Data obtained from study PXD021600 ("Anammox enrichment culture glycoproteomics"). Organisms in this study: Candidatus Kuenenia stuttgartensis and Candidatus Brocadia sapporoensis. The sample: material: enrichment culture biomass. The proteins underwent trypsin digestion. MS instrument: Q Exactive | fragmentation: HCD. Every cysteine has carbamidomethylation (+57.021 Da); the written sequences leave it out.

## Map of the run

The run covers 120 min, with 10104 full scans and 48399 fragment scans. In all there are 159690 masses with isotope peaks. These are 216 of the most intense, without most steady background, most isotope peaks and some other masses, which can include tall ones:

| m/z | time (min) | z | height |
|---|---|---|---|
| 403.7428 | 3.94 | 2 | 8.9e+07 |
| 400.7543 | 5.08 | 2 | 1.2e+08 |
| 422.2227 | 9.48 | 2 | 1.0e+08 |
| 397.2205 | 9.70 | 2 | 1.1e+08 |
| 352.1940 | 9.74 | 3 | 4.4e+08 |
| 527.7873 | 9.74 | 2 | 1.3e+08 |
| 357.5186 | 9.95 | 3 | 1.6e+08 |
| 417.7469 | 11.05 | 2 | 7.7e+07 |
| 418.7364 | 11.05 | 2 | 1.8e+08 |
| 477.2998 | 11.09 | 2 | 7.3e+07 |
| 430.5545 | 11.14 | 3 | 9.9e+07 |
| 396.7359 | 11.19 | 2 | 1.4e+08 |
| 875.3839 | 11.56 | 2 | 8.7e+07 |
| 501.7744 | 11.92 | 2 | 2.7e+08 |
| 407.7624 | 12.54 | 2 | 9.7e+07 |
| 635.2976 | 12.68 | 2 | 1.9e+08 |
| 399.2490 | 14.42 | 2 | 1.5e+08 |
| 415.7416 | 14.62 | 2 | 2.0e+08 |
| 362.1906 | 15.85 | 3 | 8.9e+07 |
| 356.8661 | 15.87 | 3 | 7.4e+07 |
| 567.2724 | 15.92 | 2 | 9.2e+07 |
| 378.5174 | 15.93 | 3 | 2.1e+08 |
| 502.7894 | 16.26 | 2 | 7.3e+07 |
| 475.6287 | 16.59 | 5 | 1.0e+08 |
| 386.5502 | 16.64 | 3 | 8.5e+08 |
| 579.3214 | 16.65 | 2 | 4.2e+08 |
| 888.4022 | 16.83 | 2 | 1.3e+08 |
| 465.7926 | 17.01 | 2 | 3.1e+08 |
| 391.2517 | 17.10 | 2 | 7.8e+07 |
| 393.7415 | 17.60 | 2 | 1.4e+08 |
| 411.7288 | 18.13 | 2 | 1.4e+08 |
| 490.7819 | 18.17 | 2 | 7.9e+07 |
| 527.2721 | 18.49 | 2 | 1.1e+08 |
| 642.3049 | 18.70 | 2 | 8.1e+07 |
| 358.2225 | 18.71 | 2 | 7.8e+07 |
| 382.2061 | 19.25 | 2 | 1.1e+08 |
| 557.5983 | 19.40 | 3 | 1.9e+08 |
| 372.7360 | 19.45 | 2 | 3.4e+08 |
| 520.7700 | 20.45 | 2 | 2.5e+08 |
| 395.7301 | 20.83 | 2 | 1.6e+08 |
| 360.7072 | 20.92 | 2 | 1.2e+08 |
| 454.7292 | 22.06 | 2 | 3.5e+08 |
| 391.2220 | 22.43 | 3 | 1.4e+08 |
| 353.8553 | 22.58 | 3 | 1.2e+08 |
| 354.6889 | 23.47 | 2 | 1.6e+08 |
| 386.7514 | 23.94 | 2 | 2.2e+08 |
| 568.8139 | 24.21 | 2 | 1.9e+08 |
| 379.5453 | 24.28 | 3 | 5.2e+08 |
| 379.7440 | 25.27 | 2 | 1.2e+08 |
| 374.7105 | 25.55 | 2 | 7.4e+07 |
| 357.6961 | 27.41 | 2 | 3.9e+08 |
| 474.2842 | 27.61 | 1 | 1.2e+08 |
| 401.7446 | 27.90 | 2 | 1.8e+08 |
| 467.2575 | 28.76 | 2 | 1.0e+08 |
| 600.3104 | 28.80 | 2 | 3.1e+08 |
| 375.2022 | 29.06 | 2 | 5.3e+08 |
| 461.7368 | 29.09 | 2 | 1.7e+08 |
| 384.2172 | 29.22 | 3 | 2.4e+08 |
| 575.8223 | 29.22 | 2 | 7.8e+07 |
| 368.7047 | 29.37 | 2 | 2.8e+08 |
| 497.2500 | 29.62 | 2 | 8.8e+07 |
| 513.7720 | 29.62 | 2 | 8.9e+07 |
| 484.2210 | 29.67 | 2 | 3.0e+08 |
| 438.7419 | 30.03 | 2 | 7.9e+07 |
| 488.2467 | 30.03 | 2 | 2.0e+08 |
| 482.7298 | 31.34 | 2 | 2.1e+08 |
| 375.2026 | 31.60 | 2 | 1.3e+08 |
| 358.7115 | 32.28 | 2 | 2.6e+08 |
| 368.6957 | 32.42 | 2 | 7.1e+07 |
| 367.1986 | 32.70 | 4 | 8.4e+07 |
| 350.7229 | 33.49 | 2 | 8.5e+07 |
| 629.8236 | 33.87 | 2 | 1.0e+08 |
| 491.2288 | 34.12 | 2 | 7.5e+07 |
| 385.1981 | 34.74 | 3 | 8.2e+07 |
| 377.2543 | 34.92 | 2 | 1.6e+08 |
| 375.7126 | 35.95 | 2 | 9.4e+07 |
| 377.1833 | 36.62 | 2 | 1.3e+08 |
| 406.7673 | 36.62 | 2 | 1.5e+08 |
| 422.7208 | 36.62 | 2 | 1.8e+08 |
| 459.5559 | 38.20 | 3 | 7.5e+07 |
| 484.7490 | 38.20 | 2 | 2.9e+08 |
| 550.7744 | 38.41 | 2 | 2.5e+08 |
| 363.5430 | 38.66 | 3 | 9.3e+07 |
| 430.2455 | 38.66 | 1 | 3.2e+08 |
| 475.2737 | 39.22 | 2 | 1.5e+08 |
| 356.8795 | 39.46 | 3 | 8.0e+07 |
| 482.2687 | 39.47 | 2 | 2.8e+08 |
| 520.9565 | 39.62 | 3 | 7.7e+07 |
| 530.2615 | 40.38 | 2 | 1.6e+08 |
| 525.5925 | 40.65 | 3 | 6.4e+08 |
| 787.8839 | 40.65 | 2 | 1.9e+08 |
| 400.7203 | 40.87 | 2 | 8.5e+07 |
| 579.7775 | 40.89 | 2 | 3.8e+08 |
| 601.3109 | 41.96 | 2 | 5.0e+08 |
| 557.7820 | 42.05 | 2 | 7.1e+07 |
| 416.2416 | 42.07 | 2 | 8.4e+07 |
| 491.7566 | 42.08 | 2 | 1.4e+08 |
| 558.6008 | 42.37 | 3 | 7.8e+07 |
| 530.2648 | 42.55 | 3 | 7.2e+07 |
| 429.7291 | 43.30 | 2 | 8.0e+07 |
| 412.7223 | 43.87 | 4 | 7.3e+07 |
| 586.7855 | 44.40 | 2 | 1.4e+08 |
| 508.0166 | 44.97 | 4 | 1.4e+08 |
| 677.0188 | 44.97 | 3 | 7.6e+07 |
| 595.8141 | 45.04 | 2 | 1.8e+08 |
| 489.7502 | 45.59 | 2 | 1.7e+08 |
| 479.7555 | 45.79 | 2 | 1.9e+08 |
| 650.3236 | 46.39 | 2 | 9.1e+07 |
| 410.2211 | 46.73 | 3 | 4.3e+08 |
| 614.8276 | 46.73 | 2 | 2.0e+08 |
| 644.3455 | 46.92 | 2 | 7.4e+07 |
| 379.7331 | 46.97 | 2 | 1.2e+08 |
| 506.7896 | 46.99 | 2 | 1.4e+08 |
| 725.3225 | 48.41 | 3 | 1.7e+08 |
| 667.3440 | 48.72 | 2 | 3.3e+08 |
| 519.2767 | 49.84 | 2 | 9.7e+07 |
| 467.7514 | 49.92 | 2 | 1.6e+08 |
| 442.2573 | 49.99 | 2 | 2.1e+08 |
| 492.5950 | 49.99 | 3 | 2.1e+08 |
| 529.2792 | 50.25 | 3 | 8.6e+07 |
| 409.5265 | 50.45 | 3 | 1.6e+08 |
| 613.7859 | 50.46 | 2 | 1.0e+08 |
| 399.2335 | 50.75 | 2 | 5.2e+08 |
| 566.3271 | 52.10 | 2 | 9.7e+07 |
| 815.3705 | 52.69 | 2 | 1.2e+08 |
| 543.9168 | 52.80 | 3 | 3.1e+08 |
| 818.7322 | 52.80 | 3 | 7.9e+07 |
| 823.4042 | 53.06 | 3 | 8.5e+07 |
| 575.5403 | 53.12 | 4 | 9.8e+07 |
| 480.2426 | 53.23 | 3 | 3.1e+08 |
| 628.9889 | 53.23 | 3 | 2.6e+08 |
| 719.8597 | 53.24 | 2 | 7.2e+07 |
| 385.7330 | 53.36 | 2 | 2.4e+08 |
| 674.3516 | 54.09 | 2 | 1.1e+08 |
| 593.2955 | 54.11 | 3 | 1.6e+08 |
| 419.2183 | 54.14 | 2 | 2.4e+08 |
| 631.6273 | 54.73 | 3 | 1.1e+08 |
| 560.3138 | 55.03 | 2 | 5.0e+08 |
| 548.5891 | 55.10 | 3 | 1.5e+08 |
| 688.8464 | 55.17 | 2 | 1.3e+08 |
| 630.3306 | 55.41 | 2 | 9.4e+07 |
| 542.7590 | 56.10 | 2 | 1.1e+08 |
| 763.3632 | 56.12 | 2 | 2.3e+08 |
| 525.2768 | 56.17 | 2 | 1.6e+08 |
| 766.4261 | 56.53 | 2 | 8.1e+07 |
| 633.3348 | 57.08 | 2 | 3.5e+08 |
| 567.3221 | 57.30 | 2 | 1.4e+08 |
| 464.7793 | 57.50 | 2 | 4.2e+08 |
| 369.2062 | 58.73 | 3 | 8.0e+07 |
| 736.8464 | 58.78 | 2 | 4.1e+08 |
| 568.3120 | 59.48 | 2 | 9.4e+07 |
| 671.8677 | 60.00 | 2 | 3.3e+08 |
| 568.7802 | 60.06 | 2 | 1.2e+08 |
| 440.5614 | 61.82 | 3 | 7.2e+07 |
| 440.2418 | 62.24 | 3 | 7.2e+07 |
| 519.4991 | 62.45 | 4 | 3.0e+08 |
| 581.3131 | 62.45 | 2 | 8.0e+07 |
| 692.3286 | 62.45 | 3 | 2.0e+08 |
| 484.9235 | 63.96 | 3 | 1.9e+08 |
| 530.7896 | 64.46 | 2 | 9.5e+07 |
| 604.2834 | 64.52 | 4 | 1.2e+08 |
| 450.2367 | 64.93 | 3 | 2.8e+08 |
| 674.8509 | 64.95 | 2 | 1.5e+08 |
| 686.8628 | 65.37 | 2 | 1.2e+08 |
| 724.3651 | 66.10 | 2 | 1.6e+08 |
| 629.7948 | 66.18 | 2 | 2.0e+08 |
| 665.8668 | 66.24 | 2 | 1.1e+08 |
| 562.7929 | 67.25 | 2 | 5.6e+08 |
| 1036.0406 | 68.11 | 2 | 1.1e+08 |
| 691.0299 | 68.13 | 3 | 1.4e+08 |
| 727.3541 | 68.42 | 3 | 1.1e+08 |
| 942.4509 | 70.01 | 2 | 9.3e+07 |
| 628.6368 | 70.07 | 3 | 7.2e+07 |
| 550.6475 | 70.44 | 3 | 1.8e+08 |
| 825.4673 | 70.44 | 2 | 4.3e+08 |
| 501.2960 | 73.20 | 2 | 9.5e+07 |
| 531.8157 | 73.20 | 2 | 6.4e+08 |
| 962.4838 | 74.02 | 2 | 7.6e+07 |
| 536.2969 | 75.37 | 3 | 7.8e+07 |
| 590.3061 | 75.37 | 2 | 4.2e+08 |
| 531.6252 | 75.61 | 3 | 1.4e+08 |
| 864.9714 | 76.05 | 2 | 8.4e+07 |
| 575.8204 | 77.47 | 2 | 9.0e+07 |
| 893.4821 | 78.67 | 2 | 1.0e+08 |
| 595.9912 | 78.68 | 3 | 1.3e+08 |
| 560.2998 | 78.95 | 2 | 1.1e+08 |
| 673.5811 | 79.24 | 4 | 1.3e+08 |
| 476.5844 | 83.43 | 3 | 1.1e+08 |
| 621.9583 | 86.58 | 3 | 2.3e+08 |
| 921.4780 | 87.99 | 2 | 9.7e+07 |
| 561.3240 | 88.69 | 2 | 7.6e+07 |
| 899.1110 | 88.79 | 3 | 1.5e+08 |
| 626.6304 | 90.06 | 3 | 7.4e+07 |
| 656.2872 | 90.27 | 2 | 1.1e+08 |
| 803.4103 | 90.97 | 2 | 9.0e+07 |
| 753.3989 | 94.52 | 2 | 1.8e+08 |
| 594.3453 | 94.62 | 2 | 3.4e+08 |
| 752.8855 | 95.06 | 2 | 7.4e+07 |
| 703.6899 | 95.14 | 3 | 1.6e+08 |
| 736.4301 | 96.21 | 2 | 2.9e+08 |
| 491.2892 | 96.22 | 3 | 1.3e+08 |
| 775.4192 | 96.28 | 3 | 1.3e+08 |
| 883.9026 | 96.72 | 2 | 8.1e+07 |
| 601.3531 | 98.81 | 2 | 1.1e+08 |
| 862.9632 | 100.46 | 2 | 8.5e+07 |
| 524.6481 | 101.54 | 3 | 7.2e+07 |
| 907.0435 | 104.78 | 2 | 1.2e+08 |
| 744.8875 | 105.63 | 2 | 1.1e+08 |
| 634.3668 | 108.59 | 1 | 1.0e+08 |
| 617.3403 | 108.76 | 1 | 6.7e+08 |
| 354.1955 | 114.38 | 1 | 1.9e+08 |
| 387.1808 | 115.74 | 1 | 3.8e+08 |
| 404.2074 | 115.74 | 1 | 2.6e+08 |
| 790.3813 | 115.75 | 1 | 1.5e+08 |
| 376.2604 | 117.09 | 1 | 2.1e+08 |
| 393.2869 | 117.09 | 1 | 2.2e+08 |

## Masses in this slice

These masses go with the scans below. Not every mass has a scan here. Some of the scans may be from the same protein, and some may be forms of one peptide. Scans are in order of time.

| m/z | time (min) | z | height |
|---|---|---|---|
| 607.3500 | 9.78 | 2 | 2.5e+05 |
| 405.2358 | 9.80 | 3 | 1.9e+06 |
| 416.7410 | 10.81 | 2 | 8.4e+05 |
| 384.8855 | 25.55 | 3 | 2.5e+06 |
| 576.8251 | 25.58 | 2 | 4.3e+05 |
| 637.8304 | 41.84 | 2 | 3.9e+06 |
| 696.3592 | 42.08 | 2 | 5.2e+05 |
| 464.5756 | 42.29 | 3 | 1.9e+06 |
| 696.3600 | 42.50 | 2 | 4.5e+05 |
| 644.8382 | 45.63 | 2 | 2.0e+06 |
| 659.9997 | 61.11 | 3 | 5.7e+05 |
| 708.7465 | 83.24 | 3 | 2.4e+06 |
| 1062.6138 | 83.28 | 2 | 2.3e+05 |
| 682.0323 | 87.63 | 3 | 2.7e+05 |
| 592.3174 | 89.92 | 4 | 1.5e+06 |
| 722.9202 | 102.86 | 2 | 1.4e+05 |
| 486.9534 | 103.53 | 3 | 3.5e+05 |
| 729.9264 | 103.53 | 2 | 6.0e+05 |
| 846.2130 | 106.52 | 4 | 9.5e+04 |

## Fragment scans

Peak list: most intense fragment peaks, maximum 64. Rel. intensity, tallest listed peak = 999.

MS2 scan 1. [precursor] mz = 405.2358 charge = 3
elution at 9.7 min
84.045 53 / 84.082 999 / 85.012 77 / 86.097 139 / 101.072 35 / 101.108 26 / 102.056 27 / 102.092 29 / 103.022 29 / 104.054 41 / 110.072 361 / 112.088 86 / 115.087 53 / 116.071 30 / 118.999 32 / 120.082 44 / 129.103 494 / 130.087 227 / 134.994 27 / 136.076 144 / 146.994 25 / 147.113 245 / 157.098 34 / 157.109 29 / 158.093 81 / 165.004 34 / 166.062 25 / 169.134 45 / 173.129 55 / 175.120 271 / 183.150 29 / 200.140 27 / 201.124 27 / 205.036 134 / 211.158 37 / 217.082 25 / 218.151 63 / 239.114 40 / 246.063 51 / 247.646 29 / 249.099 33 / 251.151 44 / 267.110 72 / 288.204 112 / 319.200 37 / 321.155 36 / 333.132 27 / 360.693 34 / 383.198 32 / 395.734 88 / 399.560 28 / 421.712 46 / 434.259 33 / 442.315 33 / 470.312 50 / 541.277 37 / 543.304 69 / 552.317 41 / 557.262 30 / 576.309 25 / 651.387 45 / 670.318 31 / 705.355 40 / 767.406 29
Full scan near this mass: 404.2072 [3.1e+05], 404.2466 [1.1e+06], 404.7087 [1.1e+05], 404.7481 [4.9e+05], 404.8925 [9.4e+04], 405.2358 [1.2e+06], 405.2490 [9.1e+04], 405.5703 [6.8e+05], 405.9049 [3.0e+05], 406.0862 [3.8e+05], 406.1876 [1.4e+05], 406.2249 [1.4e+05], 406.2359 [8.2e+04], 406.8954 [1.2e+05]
Labelled peaks:
84.045 → imm(E-H2O)
84.082 → imm(K-NH3)
86.097 → imm(L/I)
101.108 → a1
102.056 → imm(E)
112.088 → imm(R-NH3)
129.103 → y1-H2O
130.087 → y1-NH3
147.113 → y1
200.140 → y2-H2O
201.124 → y2-NH3
218.151 → y2
319.200 → y3
383.198 → b7-NH3^2+
399.560 → precursor-NH3^3+
543.304 → y10^2+
Peptide candidates: {"KDEGRVPITAK": "90%"}
Protein: Ribose-phosphate pyrophosphokinase (PrsA, Q1Q7H2, Kuenenia stuttgartiensis)

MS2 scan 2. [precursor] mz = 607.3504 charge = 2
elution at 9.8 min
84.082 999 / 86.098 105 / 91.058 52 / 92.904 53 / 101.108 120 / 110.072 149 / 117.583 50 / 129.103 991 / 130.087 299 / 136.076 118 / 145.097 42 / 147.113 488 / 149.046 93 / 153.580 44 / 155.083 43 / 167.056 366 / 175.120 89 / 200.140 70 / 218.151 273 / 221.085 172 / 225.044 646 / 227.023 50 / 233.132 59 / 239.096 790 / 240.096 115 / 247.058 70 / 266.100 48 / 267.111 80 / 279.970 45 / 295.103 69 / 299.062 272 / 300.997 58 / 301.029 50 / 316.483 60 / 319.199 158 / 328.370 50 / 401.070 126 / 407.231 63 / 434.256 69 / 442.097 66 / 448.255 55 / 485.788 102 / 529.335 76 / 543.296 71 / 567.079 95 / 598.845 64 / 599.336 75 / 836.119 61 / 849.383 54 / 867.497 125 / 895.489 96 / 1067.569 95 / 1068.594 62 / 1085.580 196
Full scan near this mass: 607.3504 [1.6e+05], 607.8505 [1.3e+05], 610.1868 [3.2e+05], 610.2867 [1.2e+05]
The same neutral mass as scan 1, at another charge and at about the same time. The peaks in common include that scan's y1, y2, y3 and y10^2+.
Labelled peaks:
84.082 → imm(K-NH3)
86.098 → imm(L/I)
101.108 → a1
129.103 → y1-H2O
130.087 → y1-NH3
147.113 → y1
200.140 → y2-H2O
218.151 → y2
319.199 → y3
448.255 → b8^2+
485.788 → y9^2+
529.335 → y5
543.296 → y10^2+
598.845 → precursor-NH3^2+
895.489 → b8
1067.569 → b10
1085.580 → y10
Peptide candidates: {"KDEGRVPITAK": "99%"}
Protein: Ribose-phosphate pyrophosphokinase (PrsA, Q1Q7H2, Kuenenia stuttgartiensis)

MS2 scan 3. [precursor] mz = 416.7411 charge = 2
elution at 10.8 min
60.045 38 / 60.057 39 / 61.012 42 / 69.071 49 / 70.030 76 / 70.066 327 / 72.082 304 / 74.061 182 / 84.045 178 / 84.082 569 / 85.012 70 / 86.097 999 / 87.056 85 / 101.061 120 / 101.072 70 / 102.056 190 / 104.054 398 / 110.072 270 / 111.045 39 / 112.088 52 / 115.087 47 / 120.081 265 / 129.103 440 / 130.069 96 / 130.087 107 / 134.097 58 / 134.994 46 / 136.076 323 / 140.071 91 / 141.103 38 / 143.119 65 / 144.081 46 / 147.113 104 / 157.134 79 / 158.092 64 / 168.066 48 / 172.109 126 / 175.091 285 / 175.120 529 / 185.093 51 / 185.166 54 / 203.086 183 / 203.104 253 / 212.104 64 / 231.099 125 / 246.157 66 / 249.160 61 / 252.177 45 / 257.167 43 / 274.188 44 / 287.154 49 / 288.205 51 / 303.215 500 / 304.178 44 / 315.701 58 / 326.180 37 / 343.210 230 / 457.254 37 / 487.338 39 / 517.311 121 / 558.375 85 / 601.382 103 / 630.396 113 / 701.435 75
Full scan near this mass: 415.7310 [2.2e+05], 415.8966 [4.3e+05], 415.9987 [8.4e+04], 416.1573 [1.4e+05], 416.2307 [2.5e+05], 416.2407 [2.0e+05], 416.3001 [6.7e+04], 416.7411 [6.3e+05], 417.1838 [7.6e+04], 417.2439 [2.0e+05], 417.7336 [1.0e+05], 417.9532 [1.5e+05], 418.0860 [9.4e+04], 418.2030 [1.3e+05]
Labelled peaks:
72.082 → imm(V)
84.082 → imm(K-NH3)
86.097 → imm(L/I)
104.054 → imm(M)
112.088 → imm(R-NH3)
158.092 → y1-NH3
175.091 → a2
175.120 → y1
203.086 → b2
303.215 → y2
315.701 → y5^2+
517.311 → y4
630.396 → y5
701.435 → y6
Peptide candidates: {"MAIVDKR": "90%"}
Protein: Ribose-phosphate pyrophosphokinase (PrsA, Q1Q7H2, Kuenenia stuttgartiensis)

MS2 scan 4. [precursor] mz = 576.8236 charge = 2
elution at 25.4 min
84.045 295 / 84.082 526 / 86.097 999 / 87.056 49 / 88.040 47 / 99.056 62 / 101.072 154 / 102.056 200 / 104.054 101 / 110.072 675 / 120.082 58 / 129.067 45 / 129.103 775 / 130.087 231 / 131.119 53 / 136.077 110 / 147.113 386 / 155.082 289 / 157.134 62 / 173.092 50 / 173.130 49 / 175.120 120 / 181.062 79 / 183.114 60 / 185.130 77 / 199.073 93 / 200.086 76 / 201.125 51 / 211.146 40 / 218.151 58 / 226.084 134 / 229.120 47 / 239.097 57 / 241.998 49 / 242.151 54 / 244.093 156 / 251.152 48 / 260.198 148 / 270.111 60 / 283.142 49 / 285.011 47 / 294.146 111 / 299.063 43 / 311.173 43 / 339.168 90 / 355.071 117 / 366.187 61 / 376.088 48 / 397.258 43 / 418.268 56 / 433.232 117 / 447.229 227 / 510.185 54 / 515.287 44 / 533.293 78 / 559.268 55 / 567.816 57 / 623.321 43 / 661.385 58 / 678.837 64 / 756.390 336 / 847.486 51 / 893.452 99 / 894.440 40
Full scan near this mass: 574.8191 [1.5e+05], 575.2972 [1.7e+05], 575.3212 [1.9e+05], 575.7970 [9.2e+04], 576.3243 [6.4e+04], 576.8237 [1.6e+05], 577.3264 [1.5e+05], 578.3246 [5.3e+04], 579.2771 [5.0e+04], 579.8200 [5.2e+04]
Labelled peaks:
84.045 → imm(E-H2O)
84.082 → imm(K-NH3)
86.097 → imm(L/I)
88.040 → imm(D)
102.056 → imm(E)
110.072 → imm(H)
129.103 → y1-H2O
130.087 → y1-NH3
147.113 → y1
260.198 → y2
397.258 → y3
447.229 → b7^2+
567.816 → precursor-H2O^2+
756.390 → b6
893.452 → b7
Peptide candidates: {"RIEELDHLK": "85%"}
Protein: Ribose-phosphate pyrophosphokinase (PrsA, Q1Q7H2, Kuenenia stuttgartiensis)

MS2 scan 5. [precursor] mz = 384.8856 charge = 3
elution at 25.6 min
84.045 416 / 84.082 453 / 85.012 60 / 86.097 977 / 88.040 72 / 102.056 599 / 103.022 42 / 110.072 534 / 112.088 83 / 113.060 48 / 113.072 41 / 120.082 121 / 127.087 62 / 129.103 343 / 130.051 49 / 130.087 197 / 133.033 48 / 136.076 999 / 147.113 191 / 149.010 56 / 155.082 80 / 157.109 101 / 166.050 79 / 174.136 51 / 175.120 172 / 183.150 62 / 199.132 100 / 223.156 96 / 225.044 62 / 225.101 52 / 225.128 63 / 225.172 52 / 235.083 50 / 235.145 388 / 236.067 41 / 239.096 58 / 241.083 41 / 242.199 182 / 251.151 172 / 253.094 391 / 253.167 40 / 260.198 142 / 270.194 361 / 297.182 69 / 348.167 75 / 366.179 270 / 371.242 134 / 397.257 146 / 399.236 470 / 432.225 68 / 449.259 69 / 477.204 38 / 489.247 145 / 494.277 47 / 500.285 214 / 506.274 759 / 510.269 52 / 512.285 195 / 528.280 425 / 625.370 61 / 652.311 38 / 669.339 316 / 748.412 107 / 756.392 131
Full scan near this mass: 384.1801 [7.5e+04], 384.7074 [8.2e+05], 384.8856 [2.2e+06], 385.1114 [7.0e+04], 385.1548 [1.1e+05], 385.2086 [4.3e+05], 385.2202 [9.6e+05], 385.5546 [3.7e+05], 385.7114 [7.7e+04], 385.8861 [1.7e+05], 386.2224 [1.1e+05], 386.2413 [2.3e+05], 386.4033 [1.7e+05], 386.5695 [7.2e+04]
The same neutral mass as scan 4, in a different charge state and at about the same time. Recurring here: scan 4's b6, y1, y2 and y3.
Labelled peaks:
84.045 → imm(E-H2O)
84.082 → imm(K-NH3)
86.097 → imm(L/I)
88.040 → imm(D)
102.056 → imm(E)
110.072 → imm(H)
112.088 → imm(R-NH3)
127.087 → b2-NH3^2+
129.103 → y1-H2O
130.087 → y1-NH3
147.113 → y1
199.132 → y3^2+
242.199 → a2
253.167 → b2-NH3
260.198 → y2
270.194 → b2
366.179 → int(LDH)
371.242 → a3
397.257 → y3
399.236 → b3
494.277 → y4-H2O
500.285 → a4
510.269 → b4-H2O
512.285 → y4
528.280 → b4
625.370 → y5
756.392 → b6
Peptide candidates: {"RIEELDHLK": "99%"}
Protein: Ribose-phosphate pyrophosphokinase (PrsA, Q1Q7H2, Kuenenia stuttgartiensis)

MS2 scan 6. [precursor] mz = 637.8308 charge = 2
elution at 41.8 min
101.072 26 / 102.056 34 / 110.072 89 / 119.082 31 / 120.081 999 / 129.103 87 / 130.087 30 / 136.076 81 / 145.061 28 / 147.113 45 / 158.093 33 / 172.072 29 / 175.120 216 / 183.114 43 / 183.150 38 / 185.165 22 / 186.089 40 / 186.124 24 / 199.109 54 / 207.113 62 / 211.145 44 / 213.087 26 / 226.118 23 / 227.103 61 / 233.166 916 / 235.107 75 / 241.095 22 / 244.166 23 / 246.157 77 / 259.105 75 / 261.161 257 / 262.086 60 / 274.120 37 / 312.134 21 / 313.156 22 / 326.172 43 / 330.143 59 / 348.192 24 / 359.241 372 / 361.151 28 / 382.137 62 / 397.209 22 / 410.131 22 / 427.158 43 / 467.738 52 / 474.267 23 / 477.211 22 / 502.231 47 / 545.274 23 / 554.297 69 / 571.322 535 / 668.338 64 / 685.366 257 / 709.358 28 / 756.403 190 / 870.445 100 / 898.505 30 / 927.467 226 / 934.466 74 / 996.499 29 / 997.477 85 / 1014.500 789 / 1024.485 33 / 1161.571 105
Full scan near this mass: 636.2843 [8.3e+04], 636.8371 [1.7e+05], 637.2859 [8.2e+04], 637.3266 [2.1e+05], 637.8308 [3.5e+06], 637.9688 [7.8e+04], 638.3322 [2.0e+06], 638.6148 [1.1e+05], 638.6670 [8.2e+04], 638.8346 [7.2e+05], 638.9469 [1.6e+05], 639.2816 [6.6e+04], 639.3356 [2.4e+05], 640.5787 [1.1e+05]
Labelled peaks:
120.081 → imm(F)
145.061 → int(SG)
158.093 → y1-NH3
172.072 → int(GN)
175.120 → y1
186.089 → int(NA)
207.113 → int(FS-CO)
213.087 → int(PD)
233.166 → a2
235.107 → int(FS)
241.095 → int(SGN-H2O)
246.157 → y2
259.105 → int(SGN)
261.161 → b2
326.172 → int(PDL)
330.143 → int(SGNA)
348.192 → b3
359.241 → y3
397.209 → int(PDLA)
474.267 → y4
502.231 → b5-NH3
554.297 → y5-NH3
571.322 → y5
668.338 → y6-NH3
685.366 → y6
756.403 → y7
870.445 → y8
927.467 → y9
997.477 → y10-NH3
1014.500 → y10
1161.571 → y11
Peptide candidates: {"IFSGNANPDLAR": "99%"}
Protein: Ribose-phosphate pyrophosphokinase (PrsA, Q1Q7H2, Kuenenia stuttgartiensis)

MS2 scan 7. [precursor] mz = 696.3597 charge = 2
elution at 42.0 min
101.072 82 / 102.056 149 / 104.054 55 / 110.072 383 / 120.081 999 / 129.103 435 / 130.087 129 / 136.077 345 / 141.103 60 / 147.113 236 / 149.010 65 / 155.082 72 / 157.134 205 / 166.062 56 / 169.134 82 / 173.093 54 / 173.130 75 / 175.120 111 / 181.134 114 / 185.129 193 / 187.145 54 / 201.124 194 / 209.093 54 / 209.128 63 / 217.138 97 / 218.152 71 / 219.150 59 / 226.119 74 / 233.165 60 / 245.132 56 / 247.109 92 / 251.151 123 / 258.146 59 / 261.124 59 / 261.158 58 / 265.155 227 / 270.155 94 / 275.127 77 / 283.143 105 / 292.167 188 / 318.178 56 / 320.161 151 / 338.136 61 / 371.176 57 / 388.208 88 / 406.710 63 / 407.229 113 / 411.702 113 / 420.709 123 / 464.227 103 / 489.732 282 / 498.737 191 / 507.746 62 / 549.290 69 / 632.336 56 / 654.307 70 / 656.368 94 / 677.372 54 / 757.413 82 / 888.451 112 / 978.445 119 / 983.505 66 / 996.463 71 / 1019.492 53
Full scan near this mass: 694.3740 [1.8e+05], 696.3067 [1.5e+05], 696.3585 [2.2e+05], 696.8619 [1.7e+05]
Labelled peaks:
102.056 → imm(E)
110.072 → imm(H)
120.081 → imm(F)
251.151 → b2
265.155 → y2
371.176 → b6^2+
388.208 → b3
411.702 → b7-H2O^2+
420.709 → b7^2+
464.227 → b8^2+
498.737 → b9-H2O^2+
507.746 → b9^2+
654.307 → b5
996.463 → b9-H2O
Peptide candidates: {"IHHHESVSSLFV": "99%"}
Protein: Ribose-phosphate pyrophosphokinase (PrsA, Q1Q7H2, Kuenenia stuttgartiensis)

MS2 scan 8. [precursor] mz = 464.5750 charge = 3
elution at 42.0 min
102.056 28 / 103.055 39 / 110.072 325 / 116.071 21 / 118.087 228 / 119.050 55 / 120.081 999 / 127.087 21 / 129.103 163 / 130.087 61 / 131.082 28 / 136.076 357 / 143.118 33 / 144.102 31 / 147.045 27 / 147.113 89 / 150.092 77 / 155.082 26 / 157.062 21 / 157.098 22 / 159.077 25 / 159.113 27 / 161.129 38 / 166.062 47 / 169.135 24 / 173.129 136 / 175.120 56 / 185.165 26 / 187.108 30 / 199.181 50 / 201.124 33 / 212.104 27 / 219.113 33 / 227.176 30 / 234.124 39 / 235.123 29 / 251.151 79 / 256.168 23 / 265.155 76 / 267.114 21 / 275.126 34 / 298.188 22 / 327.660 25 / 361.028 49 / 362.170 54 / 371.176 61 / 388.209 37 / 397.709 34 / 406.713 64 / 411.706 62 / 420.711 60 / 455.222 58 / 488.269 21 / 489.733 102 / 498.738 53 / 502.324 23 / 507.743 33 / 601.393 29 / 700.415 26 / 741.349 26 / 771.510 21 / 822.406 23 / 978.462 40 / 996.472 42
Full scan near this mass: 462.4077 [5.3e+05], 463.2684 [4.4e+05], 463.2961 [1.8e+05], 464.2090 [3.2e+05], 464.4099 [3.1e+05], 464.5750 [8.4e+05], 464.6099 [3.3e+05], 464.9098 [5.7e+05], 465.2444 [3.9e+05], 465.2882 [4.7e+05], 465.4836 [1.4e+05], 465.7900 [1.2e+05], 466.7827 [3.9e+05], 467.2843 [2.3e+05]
Same neutral mass as scan 7, at another charge and at about the same time. Shared peaks include that scan's b2, b3, b6^2+, b7^2+, b9^2+ and y2.
Labelled peaks:
102.056 → imm(E)
110.072 → imm(H)
118.087 → y1
120.081 → imm(F)
159.113 → int(SV-CO)
173.129 → int(SL-CO)
187.108 → int(SV)
201.124 → int(SL)
251.151 → b2
265.155 → y2
275.126 → int(HH)
327.660 → b5^2+
362.170 → b6-H2O^2+
371.176 → b6^2+
388.209 → b3
411.706 → b7-H2O^2+
420.711 → b7^2+
455.222 → b8-H2O^2+
498.738 → b9-H2O^2+
507.743 → b9^2+
741.349 → b6
822.406 → b7-H2O
996.472 → b9-H2O
Peptide candidates: {"IHHHESVSSLFV": "99%"}
Protein: Ribose-phosphate pyrophosphokinase (PrsA, Q1Q7H2, Kuenenia stuttgartiensis)

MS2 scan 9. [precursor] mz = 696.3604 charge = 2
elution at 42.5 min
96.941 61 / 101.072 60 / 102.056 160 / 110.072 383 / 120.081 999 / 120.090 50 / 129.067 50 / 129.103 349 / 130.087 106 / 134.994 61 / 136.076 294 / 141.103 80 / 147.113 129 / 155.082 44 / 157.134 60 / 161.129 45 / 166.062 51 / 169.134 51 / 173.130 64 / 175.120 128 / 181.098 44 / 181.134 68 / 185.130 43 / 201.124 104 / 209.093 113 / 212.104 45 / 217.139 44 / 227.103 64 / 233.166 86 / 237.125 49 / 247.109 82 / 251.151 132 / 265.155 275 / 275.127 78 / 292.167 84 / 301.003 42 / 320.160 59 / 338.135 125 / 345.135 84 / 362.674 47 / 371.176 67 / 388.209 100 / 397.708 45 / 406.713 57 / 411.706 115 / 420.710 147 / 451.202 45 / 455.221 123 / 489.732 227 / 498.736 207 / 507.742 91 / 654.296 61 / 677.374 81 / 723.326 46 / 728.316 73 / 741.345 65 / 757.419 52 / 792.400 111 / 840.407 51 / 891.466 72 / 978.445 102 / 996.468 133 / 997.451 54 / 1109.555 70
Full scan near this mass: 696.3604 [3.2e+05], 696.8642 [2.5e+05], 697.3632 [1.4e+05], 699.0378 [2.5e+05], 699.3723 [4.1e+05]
Same precursor as scan 7 and at about the same time. Shared peaks include scan 7's b2, b3, b6^2+, b7^2+, b9^2+ and y2.
Labelled peaks:
102.056 → imm(E)
110.072 → imm(H)
120.081 → imm(F)
173.130 → int(SL-CO)
201.124 → int(SL)
251.151 → b2
265.155 → y2
275.127 → int(HH)
371.176 → b6^2+
388.209 → b3
411.706 → b7-H2O^2+
420.710 → b7^2+
455.221 → b8-H2O^2+
498.736 → b9-H2O^2+
507.742 → b9^2+
723.326 → b6-H2O
741.345 → b6
840.407 → b7
996.468 → b9-H2O
1109.555 → b10-H2O
Peptide candidates: {"IHHHESVSSLFV": "98%"}
Protein: Ribose-phosphate pyrophosphokinase (PrsA, Q1Q7H2, Kuenenia stuttgartiensis)

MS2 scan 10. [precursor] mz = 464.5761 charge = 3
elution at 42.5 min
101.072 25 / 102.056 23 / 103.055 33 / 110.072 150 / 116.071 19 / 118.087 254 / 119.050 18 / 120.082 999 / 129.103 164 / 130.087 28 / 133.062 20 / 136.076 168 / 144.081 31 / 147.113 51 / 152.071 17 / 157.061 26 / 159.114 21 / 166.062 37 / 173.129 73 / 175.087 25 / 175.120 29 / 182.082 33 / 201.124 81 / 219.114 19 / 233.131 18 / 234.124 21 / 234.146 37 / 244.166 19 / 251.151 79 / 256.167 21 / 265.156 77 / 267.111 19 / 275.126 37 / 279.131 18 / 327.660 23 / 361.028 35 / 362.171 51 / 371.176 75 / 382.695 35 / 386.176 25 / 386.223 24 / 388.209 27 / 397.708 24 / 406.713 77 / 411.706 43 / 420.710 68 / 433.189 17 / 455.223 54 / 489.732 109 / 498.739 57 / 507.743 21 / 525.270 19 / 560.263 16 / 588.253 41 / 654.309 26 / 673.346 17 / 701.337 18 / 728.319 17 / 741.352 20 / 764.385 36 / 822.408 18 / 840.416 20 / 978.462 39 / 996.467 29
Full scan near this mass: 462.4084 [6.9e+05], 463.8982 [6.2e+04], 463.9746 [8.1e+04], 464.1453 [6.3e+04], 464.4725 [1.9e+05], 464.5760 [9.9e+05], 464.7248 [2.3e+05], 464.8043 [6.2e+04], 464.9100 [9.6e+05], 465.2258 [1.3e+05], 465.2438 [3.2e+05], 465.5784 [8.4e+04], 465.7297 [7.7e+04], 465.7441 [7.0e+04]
Same neutral mass as scan 9, in a different charge state and at about the same time. Shared peaks include that scan's b2, b3, b6, b6^2+, b7, b7^2+, b9^2+ and y2.
Labelled peaks:
102.056 → imm(E)
110.072 → imm(H)
118.087 → y1
120.082 → imm(F)
173.129 → int(SL-CO)
201.124 → int(SL)
251.151 → b2
265.156 → y2
267.111 → int(HE)
275.126 → int(HH)
327.660 → b5^2+
362.171 → b6-H2O^2+
371.176 → b6^2+
388.209 → b3
411.706 → b7-H2O^2+
420.710 → b7^2+
455.223 → b8-H2O^2+
498.739 → b9-H2O^2+
507.743 → b9^2+
525.270 → b4
654.309 → b5
741.352 → b6
822.408 → b7-H2O
840.416 → b7
996.467 → b9-H2O
Peptide candidates: {"IHHHESVSSLFV": "99%"}
Protein: Ribose-phosphate pyrophosphokinase (PrsA, Q1Q7H2, Kuenenia stuttgartiensis)

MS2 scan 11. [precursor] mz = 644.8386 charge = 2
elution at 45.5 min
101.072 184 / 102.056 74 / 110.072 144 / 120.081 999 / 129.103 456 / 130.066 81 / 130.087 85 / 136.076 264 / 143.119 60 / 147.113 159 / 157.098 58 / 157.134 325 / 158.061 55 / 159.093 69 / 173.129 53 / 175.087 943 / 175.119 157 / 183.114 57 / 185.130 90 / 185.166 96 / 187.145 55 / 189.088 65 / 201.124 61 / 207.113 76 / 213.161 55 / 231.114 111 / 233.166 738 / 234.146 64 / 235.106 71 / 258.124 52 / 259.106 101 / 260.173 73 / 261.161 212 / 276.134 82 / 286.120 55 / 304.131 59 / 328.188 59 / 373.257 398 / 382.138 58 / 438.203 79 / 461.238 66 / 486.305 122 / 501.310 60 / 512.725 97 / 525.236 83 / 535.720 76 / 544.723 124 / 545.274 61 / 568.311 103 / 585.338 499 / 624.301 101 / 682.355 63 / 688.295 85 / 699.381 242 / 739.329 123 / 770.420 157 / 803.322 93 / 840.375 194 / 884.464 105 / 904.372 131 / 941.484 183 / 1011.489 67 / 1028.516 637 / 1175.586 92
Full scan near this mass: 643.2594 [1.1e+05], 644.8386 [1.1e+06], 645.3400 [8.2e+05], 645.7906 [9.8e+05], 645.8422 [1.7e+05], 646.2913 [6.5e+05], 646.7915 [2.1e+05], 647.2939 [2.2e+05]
Labelled peaks:
120.081 → imm(F)
157.134 → int(LA-CO)
175.119 → y1
185.130 → int(LA)
207.113 → int(FS-CO)
233.166 → a2
235.106 → int(FS)
259.106 → int(SGN)
261.161 → b2
568.311 → y5-NH3
585.338 → y5
682.355 → y6-NH3
699.381 → y6
770.420 → y7
884.464 → y8
941.484 → y9
1011.489 → y10-NH3
1028.516 → y10
1175.586 → y11
Peptide candidates: {"IFSGNANPD(me)LAR": "40%", "IFSGNANPDLAR(me)": "15%"}
Same sequence; the site is what is uncertain.
Protein: Ribose-phosphate pyrophosphokinase (PrsA, Q1Q7H2, Kuenenia stuttgartiensis), if the peptide is right

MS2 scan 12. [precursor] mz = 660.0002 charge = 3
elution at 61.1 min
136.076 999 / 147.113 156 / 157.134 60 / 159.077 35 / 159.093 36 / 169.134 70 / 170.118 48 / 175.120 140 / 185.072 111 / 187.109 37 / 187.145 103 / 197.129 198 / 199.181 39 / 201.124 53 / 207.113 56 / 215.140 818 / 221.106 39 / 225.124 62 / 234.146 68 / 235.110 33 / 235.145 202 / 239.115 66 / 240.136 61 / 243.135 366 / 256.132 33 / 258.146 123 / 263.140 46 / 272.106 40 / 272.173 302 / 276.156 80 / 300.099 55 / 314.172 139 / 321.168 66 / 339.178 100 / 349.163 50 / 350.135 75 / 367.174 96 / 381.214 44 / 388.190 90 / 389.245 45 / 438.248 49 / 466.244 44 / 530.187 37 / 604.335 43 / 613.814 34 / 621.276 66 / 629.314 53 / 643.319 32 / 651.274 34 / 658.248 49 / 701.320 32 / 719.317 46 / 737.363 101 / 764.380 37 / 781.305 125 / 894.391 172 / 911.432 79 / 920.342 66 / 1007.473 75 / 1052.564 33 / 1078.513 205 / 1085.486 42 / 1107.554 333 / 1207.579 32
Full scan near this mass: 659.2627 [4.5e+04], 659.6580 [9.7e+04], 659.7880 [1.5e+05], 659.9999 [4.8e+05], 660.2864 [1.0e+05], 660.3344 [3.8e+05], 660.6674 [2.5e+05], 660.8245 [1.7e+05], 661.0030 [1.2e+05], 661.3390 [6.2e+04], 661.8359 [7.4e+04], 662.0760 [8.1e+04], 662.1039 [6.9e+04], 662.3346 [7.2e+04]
Labelled peaks:
136.076 → imm(Y)
147.113 → y1
159.077 → int(SA)
169.134 → int(PV-CO)
197.129 → int(PV)
215.140 → a2
221.106 → int(TH-H2O)
225.124 → b2-H2O
235.145 → int(YV-CO)
239.115 → int(TH)
243.135 → b2
258.146 → y2-H2O
263.140 → int(YV)
276.156 → y2
314.172 → int(AIE)
367.174 → int(GATH)
388.190 → b3-H2O
389.245 → y3
604.335 → y6
737.363 → y14^2+
911.432 → y8
1107.554 → y10
Peptide candidates: {"EIYVGATHPVFCGSAIEK": "90%"}
Protein: Ribose-phosphate pyrophosphokinase (PrsA, Q1Q7H2, Kuenenia stuttgartiensis)

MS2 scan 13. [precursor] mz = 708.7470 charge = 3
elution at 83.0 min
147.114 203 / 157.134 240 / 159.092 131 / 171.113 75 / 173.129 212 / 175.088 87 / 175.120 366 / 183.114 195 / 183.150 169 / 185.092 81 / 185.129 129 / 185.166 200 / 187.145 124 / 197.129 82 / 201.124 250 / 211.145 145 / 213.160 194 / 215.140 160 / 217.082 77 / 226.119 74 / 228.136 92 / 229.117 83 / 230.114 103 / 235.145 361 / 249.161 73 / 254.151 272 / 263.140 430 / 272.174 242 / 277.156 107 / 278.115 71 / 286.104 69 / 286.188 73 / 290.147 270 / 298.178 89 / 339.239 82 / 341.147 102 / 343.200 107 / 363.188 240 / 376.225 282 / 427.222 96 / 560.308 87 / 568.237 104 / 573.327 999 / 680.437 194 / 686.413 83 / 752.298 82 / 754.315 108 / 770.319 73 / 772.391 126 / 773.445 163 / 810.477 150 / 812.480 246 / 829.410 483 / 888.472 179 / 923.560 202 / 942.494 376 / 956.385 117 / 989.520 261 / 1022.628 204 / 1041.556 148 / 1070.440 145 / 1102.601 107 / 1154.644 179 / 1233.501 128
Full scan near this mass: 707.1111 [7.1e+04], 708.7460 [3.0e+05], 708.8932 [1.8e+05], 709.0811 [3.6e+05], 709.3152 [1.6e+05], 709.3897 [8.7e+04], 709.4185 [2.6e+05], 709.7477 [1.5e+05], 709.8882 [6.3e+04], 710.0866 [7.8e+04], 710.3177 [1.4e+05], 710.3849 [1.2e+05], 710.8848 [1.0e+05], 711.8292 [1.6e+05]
Labelled peaks:
147.114 → y1
173.129 → a2
183.114 → b2-H2O
201.124 → b2
230.114 → int(SAA)
254.151 → b3-H2O
298.178 → int(SIP)
339.239 → int(PIK)
343.200 → b4
363.188 → y3
427.222 → int(PLSE)
573.327 → y5
680.437 → int(PIKEIV)
686.413 → y6
773.445 → y7
810.477 → b8
888.472 → y8
923.560 → b9
989.520 → y9
1022.628 → b10
1102.601 → y10
Peptide candidates: {"LSAAPIKEIVITDSIPLSEK": "99%"}
Protein: Ribose-phosphate pyrophosphokinase (PrsA, Q1Q7H2, Kuenenia stuttgartiensis)

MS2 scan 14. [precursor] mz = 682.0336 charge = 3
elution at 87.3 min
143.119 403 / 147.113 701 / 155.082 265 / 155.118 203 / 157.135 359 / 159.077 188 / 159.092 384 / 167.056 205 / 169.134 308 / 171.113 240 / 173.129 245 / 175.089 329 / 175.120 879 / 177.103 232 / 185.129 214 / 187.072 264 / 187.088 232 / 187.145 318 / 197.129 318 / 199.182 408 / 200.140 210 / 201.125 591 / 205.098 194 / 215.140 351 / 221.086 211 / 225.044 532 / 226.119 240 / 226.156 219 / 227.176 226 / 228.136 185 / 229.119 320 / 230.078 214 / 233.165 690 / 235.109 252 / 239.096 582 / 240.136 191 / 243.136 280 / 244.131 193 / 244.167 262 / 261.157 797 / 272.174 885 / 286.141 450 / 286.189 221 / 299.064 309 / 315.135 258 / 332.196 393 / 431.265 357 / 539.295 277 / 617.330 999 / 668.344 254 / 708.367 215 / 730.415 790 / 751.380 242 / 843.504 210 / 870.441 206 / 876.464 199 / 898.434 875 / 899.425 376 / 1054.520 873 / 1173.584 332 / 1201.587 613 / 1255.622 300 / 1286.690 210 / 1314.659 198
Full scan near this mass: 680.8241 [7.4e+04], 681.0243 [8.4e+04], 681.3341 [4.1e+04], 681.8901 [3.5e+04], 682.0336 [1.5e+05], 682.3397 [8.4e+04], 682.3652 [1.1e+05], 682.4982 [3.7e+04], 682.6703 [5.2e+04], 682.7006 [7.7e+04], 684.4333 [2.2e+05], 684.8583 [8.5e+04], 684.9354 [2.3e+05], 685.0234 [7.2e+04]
Labelled peaks:
147.113 → y1
244.131 → y2-NH3
261.157 → y2
286.141 → int(EVG)
332.196 → y3
431.265 → y4
539.295 → b5
617.330 → y6
668.344 → b6
730.415 → y7
751.380 → b7-H2O
843.504 → y8
870.441 → a8
898.434 → b8
1054.520 → b10
1201.587 → b11
1286.690 → a12
1314.659 → b12
Peptide candidates: {"RVGPEETEVGFIIGEVANK": "99%"}
Protein: Ribose-phosphate pyrophosphokinase (PrsA, Q1Q7H2, Kuenenia stuttgartiensis)

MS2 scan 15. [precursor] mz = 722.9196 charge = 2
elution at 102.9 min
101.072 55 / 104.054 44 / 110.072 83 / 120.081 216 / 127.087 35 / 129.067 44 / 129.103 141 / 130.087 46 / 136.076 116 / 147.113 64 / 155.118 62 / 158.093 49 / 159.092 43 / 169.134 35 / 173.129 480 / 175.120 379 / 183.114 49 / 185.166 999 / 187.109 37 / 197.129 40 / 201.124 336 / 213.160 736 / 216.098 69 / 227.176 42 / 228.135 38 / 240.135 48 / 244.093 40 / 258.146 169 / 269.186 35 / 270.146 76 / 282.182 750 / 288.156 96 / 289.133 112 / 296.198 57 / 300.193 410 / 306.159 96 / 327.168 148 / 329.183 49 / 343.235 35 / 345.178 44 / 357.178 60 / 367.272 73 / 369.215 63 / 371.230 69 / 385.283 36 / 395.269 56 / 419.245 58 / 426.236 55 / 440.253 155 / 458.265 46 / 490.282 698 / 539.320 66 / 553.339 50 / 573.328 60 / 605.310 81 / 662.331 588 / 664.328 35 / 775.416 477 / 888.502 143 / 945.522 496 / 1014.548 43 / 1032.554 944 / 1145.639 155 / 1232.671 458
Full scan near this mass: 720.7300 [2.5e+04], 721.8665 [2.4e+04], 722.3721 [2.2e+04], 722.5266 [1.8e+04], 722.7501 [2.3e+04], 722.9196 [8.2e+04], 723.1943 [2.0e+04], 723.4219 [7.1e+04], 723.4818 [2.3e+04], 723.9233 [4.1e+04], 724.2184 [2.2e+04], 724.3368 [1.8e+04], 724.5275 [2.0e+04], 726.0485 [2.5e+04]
Labelled peaks:
104.054 → imm(M)
158.093 → y1-NH3
173.129 → int(LS-CO)
175.120 → y1
183.114 → int(LS-H2O)
185.166 → a2
201.124 → int(LS)
213.160 → b2
227.176 → int(LL)
240.135 → int(ISG-H2O)
244.093 → int(GDA)
258.146 → int(ISG)
270.146 → int(SIS-H2O)
282.182 → b3-H2O
288.156 → int(SIS)
289.133 → y2-NH3
300.193 → b3
306.159 → y2
345.178 → int(SISG)
357.178 → int(LGDA)
371.230 → int(ISGL)
395.269 → b4-H2O
419.245 → y3
490.282 → y4
539.320 → b6-H2O
573.328 → y11^2+
605.310 → y5
662.331 → y6
775.416 → y7
888.502 → y8
945.522 → y9
1014.548 → y10-H2O
1032.554 → y10
1145.639 → y11
1232.671 → y12
Peptide candidates: {"VLSISGLLGDAIMR": "99%"}
Protein: Ribose-phosphate pyrophosphokinase (PrsA, Q1Q7H2, Kuenenia stuttgartiensis)

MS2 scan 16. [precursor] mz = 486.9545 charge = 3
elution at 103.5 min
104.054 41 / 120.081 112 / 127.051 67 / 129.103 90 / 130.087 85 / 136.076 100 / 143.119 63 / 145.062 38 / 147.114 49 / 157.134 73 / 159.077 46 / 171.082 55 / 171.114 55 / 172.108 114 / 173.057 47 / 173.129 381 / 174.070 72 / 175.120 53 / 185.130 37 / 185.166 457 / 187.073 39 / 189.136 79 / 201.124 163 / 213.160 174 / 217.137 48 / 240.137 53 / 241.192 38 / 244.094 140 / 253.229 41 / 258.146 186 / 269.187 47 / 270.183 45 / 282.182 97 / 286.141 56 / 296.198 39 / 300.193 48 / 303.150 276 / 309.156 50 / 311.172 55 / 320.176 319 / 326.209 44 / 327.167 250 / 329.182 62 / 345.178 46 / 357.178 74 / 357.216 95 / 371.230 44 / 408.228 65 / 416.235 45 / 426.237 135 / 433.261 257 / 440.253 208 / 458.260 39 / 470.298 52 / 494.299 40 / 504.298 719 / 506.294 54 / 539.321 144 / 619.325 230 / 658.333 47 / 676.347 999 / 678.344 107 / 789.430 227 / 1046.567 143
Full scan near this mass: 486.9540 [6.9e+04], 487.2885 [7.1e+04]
Compared with scan 15, this peptide measures about 14.02 Da heavier. Recurring here: scan 15's b2 and b3. Moved by the same mass: scan 15's y1 to 189.136, y2 to 320.176, y3 to 433.261, y4 to 504.298, y5 to 619.325.
Labelled peaks:
104.054 → imm(M)
127.051 → int(SG-H2O)
143.119 → int(GL-CO)
145.062 → int(SG)
157.134 → int(AI-CO)
159.077 → int(DA-CO)
171.114 → int(GL)
172.108 → y1-NH3
173.057 → int(GD)
173.129 → int(LS-CO)
185.130 → int(AI)
185.166 → a2
187.073 → int(DA)
189.136 → y1
201.124 → int(LS)
213.160 → b2
217.137 → y3^2+
240.137 → int(ISG-H2O)
244.094 → int(GDA)
258.146 → int(ISG)
282.182 → b3-H2O
286.141 → int(LGD)
300.193 → b3
303.150 → y2-NH3
320.176 → y2
345.178 → int(SISG)
357.178 → int(LGDA)
371.230 → int(ISGL)
416.235 → y3-NH3
433.261 → y3
504.298 → y4
539.321 → b6-H2O
619.325 → y5
658.333 → y6-H2O
676.347 → y6
789.430 → y7
1046.567 → y10
Peptide candidates: {"VLSISGLLGDAIMR(me)": "90%"}
Protein: Ribose-phosphate pyrophosphokinase (PrsA, Q1Q7H2, Kuenenia stuttgartiensis)

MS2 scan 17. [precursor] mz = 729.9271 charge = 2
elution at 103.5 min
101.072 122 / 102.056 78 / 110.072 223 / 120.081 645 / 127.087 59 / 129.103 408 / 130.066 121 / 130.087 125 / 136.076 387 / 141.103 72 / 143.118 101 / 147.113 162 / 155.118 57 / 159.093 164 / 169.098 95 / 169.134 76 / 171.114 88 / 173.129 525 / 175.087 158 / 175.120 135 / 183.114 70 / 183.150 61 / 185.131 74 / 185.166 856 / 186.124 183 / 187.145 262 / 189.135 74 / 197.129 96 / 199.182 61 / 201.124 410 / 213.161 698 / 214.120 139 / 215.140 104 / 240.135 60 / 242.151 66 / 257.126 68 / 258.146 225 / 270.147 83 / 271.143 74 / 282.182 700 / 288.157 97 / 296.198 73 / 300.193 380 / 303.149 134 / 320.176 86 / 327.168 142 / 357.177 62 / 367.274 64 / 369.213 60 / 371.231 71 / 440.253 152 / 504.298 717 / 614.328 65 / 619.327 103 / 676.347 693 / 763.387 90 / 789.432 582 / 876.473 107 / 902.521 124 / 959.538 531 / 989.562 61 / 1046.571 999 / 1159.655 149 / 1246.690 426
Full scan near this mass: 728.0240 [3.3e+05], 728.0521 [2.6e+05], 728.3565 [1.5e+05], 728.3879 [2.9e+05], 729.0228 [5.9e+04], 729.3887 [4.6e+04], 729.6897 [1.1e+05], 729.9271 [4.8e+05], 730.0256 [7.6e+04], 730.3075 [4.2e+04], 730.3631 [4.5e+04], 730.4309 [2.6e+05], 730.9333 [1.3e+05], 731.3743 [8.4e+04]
Same neutral mass as scan 16, in a different charge state and at about the same time. Shared peaks include that scan's b3, y1, y2, y4, y5, y6, y7 and y10.
Labelled peaks:
143.118 → int(GL-CO)
171.114 → int(GL)
173.129 → int(LS-CO)
183.114 → int(LS-H2O)
185.131 → int(AI)
185.166 → a2
189.135 → y1
201.124 → int(LS)
213.161 → b2
240.135 → int(ISG-H2O)
258.146 → int(ISG)
270.147 → int(SIS-H2O)
282.182 → b3-H2O
288.157 → int(SIS)
300.193 → b3
303.149 → y2-NH3
320.176 → y2
357.177 → int(LGDA)
371.231 → int(ISGL)
504.298 → y4
619.327 → y5
676.347 → y6
789.432 → y7
902.521 → y8
959.538 → y9
1046.571 → y10
1159.655 → y11
1246.690 → y12
Peptide candidates: {"VLSISGLLGDAIMR(me)": "80%"}
Protein: Ribose-phosphate pyrophosphokinase (PrsA, Q1Q7H2, Kuenenia stuttgartiensis), if the peptide is right

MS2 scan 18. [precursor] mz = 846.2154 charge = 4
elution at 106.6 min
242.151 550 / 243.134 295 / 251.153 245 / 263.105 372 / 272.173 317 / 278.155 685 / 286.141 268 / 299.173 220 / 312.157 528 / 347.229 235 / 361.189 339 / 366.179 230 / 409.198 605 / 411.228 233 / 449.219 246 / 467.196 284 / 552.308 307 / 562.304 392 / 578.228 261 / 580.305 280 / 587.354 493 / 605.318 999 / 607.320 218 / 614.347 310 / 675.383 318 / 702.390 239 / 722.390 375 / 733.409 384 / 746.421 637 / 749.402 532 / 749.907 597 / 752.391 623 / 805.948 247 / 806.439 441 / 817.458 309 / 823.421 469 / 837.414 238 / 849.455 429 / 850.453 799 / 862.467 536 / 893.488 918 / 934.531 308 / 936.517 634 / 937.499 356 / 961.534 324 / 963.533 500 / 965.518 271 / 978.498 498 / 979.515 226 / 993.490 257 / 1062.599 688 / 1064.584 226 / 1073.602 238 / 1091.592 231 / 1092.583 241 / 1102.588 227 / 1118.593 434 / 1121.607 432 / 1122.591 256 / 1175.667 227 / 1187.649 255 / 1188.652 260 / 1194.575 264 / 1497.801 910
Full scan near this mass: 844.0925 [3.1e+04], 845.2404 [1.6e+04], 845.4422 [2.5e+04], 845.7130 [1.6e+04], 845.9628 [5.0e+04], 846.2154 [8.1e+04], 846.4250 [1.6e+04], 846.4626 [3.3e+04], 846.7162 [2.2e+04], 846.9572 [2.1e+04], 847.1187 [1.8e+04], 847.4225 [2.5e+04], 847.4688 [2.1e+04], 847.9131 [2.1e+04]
Labelled peaks:
278.155 → y2
299.173 → int(IQG)
312.157 → int(PVD)
366.179 → int(DLH)
409.198 → y3
449.219 → int(PVDH)
467.196 → int(GFFD)
562.304 → int(PVDHL)
605.318 → y5
675.383 → int(PVDHLL)
749.402 → y13^2+
749.907 → y13^2+ isotope
752.391 → y6
805.948 → y14^2+
823.421 → y7
934.531 → b9
936.517 → y8
1062.599 → b10
1175.667 → b11
1497.801 → y13
Peptide candidates: {"VLTLDLHAAQIQGFFDIPVDHLLAFPVMMK via the M+2 peak": "90%"}
Protein: Ribose-phosphate pyrophosphokinase (PrsA, Q1Q7H2, Kuenenia stuttgartiensis)

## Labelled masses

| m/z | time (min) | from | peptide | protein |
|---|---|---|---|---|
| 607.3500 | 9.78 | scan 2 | KDEGRVPITAK | PrsA |
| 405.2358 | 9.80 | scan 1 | KDEGRVPITAK | PrsA |
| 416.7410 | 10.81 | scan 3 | MAIVDKR | PrsA |
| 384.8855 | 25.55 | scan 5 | RIEELDHLK | PrsA |
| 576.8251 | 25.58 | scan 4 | RIEELDHLK | PrsA |
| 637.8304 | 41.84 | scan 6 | IFSGNANPDLAR | PrsA |
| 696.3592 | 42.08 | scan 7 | IHHHESVSSLFV | PrsA |
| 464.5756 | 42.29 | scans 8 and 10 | IHHHESVSSLFV | PrsA |
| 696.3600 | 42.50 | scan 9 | IHHHESVSSLFV | PrsA |
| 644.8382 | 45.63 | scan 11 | IFSGNANPD(me)LAR (only a guess) | PrsA, if the peptide is right |
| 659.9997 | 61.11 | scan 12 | EIYVGATHPVFCGSAIEK | PrsA |
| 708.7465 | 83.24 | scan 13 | LSAAPIKEIVITDSIPLSEK | PrsA |
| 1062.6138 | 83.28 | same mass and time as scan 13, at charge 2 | LSAAPIKEIVITDSIPLSEK | PrsA |
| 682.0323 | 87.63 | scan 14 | RVGPEETEVGFIIGEVANK | PrsA |
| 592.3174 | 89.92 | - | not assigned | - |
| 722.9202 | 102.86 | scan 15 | VLSISGLLGDAIMR | PrsA |
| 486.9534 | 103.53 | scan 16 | VLSISGLLGDAIMR(me) | PrsA |
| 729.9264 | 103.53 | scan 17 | VLSISGLLGDAIMR(me) (uncertain) | PrsA, if the peptide is right |
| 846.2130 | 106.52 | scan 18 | VLTLDLHAAQIQGFFDIPVDHLLAFPVMMK via the M+2 peak | PrsA |

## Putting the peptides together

- Scans 1, 2, 3, 4, 5, 6, 7, 8, 9, 10, 12, 13, 14, 15, 16 and 18: 10 peptides of Ribose-phosphate pyrophosphokinase (PrsA, Q1Q7H2, Kuenenia stuttgartiensis). These scans cover residues 6-26, 109-119, 133-162, 196-221, 250-287 and 297-322 of its 322 residues. Scans 11 and 17 may belong here too.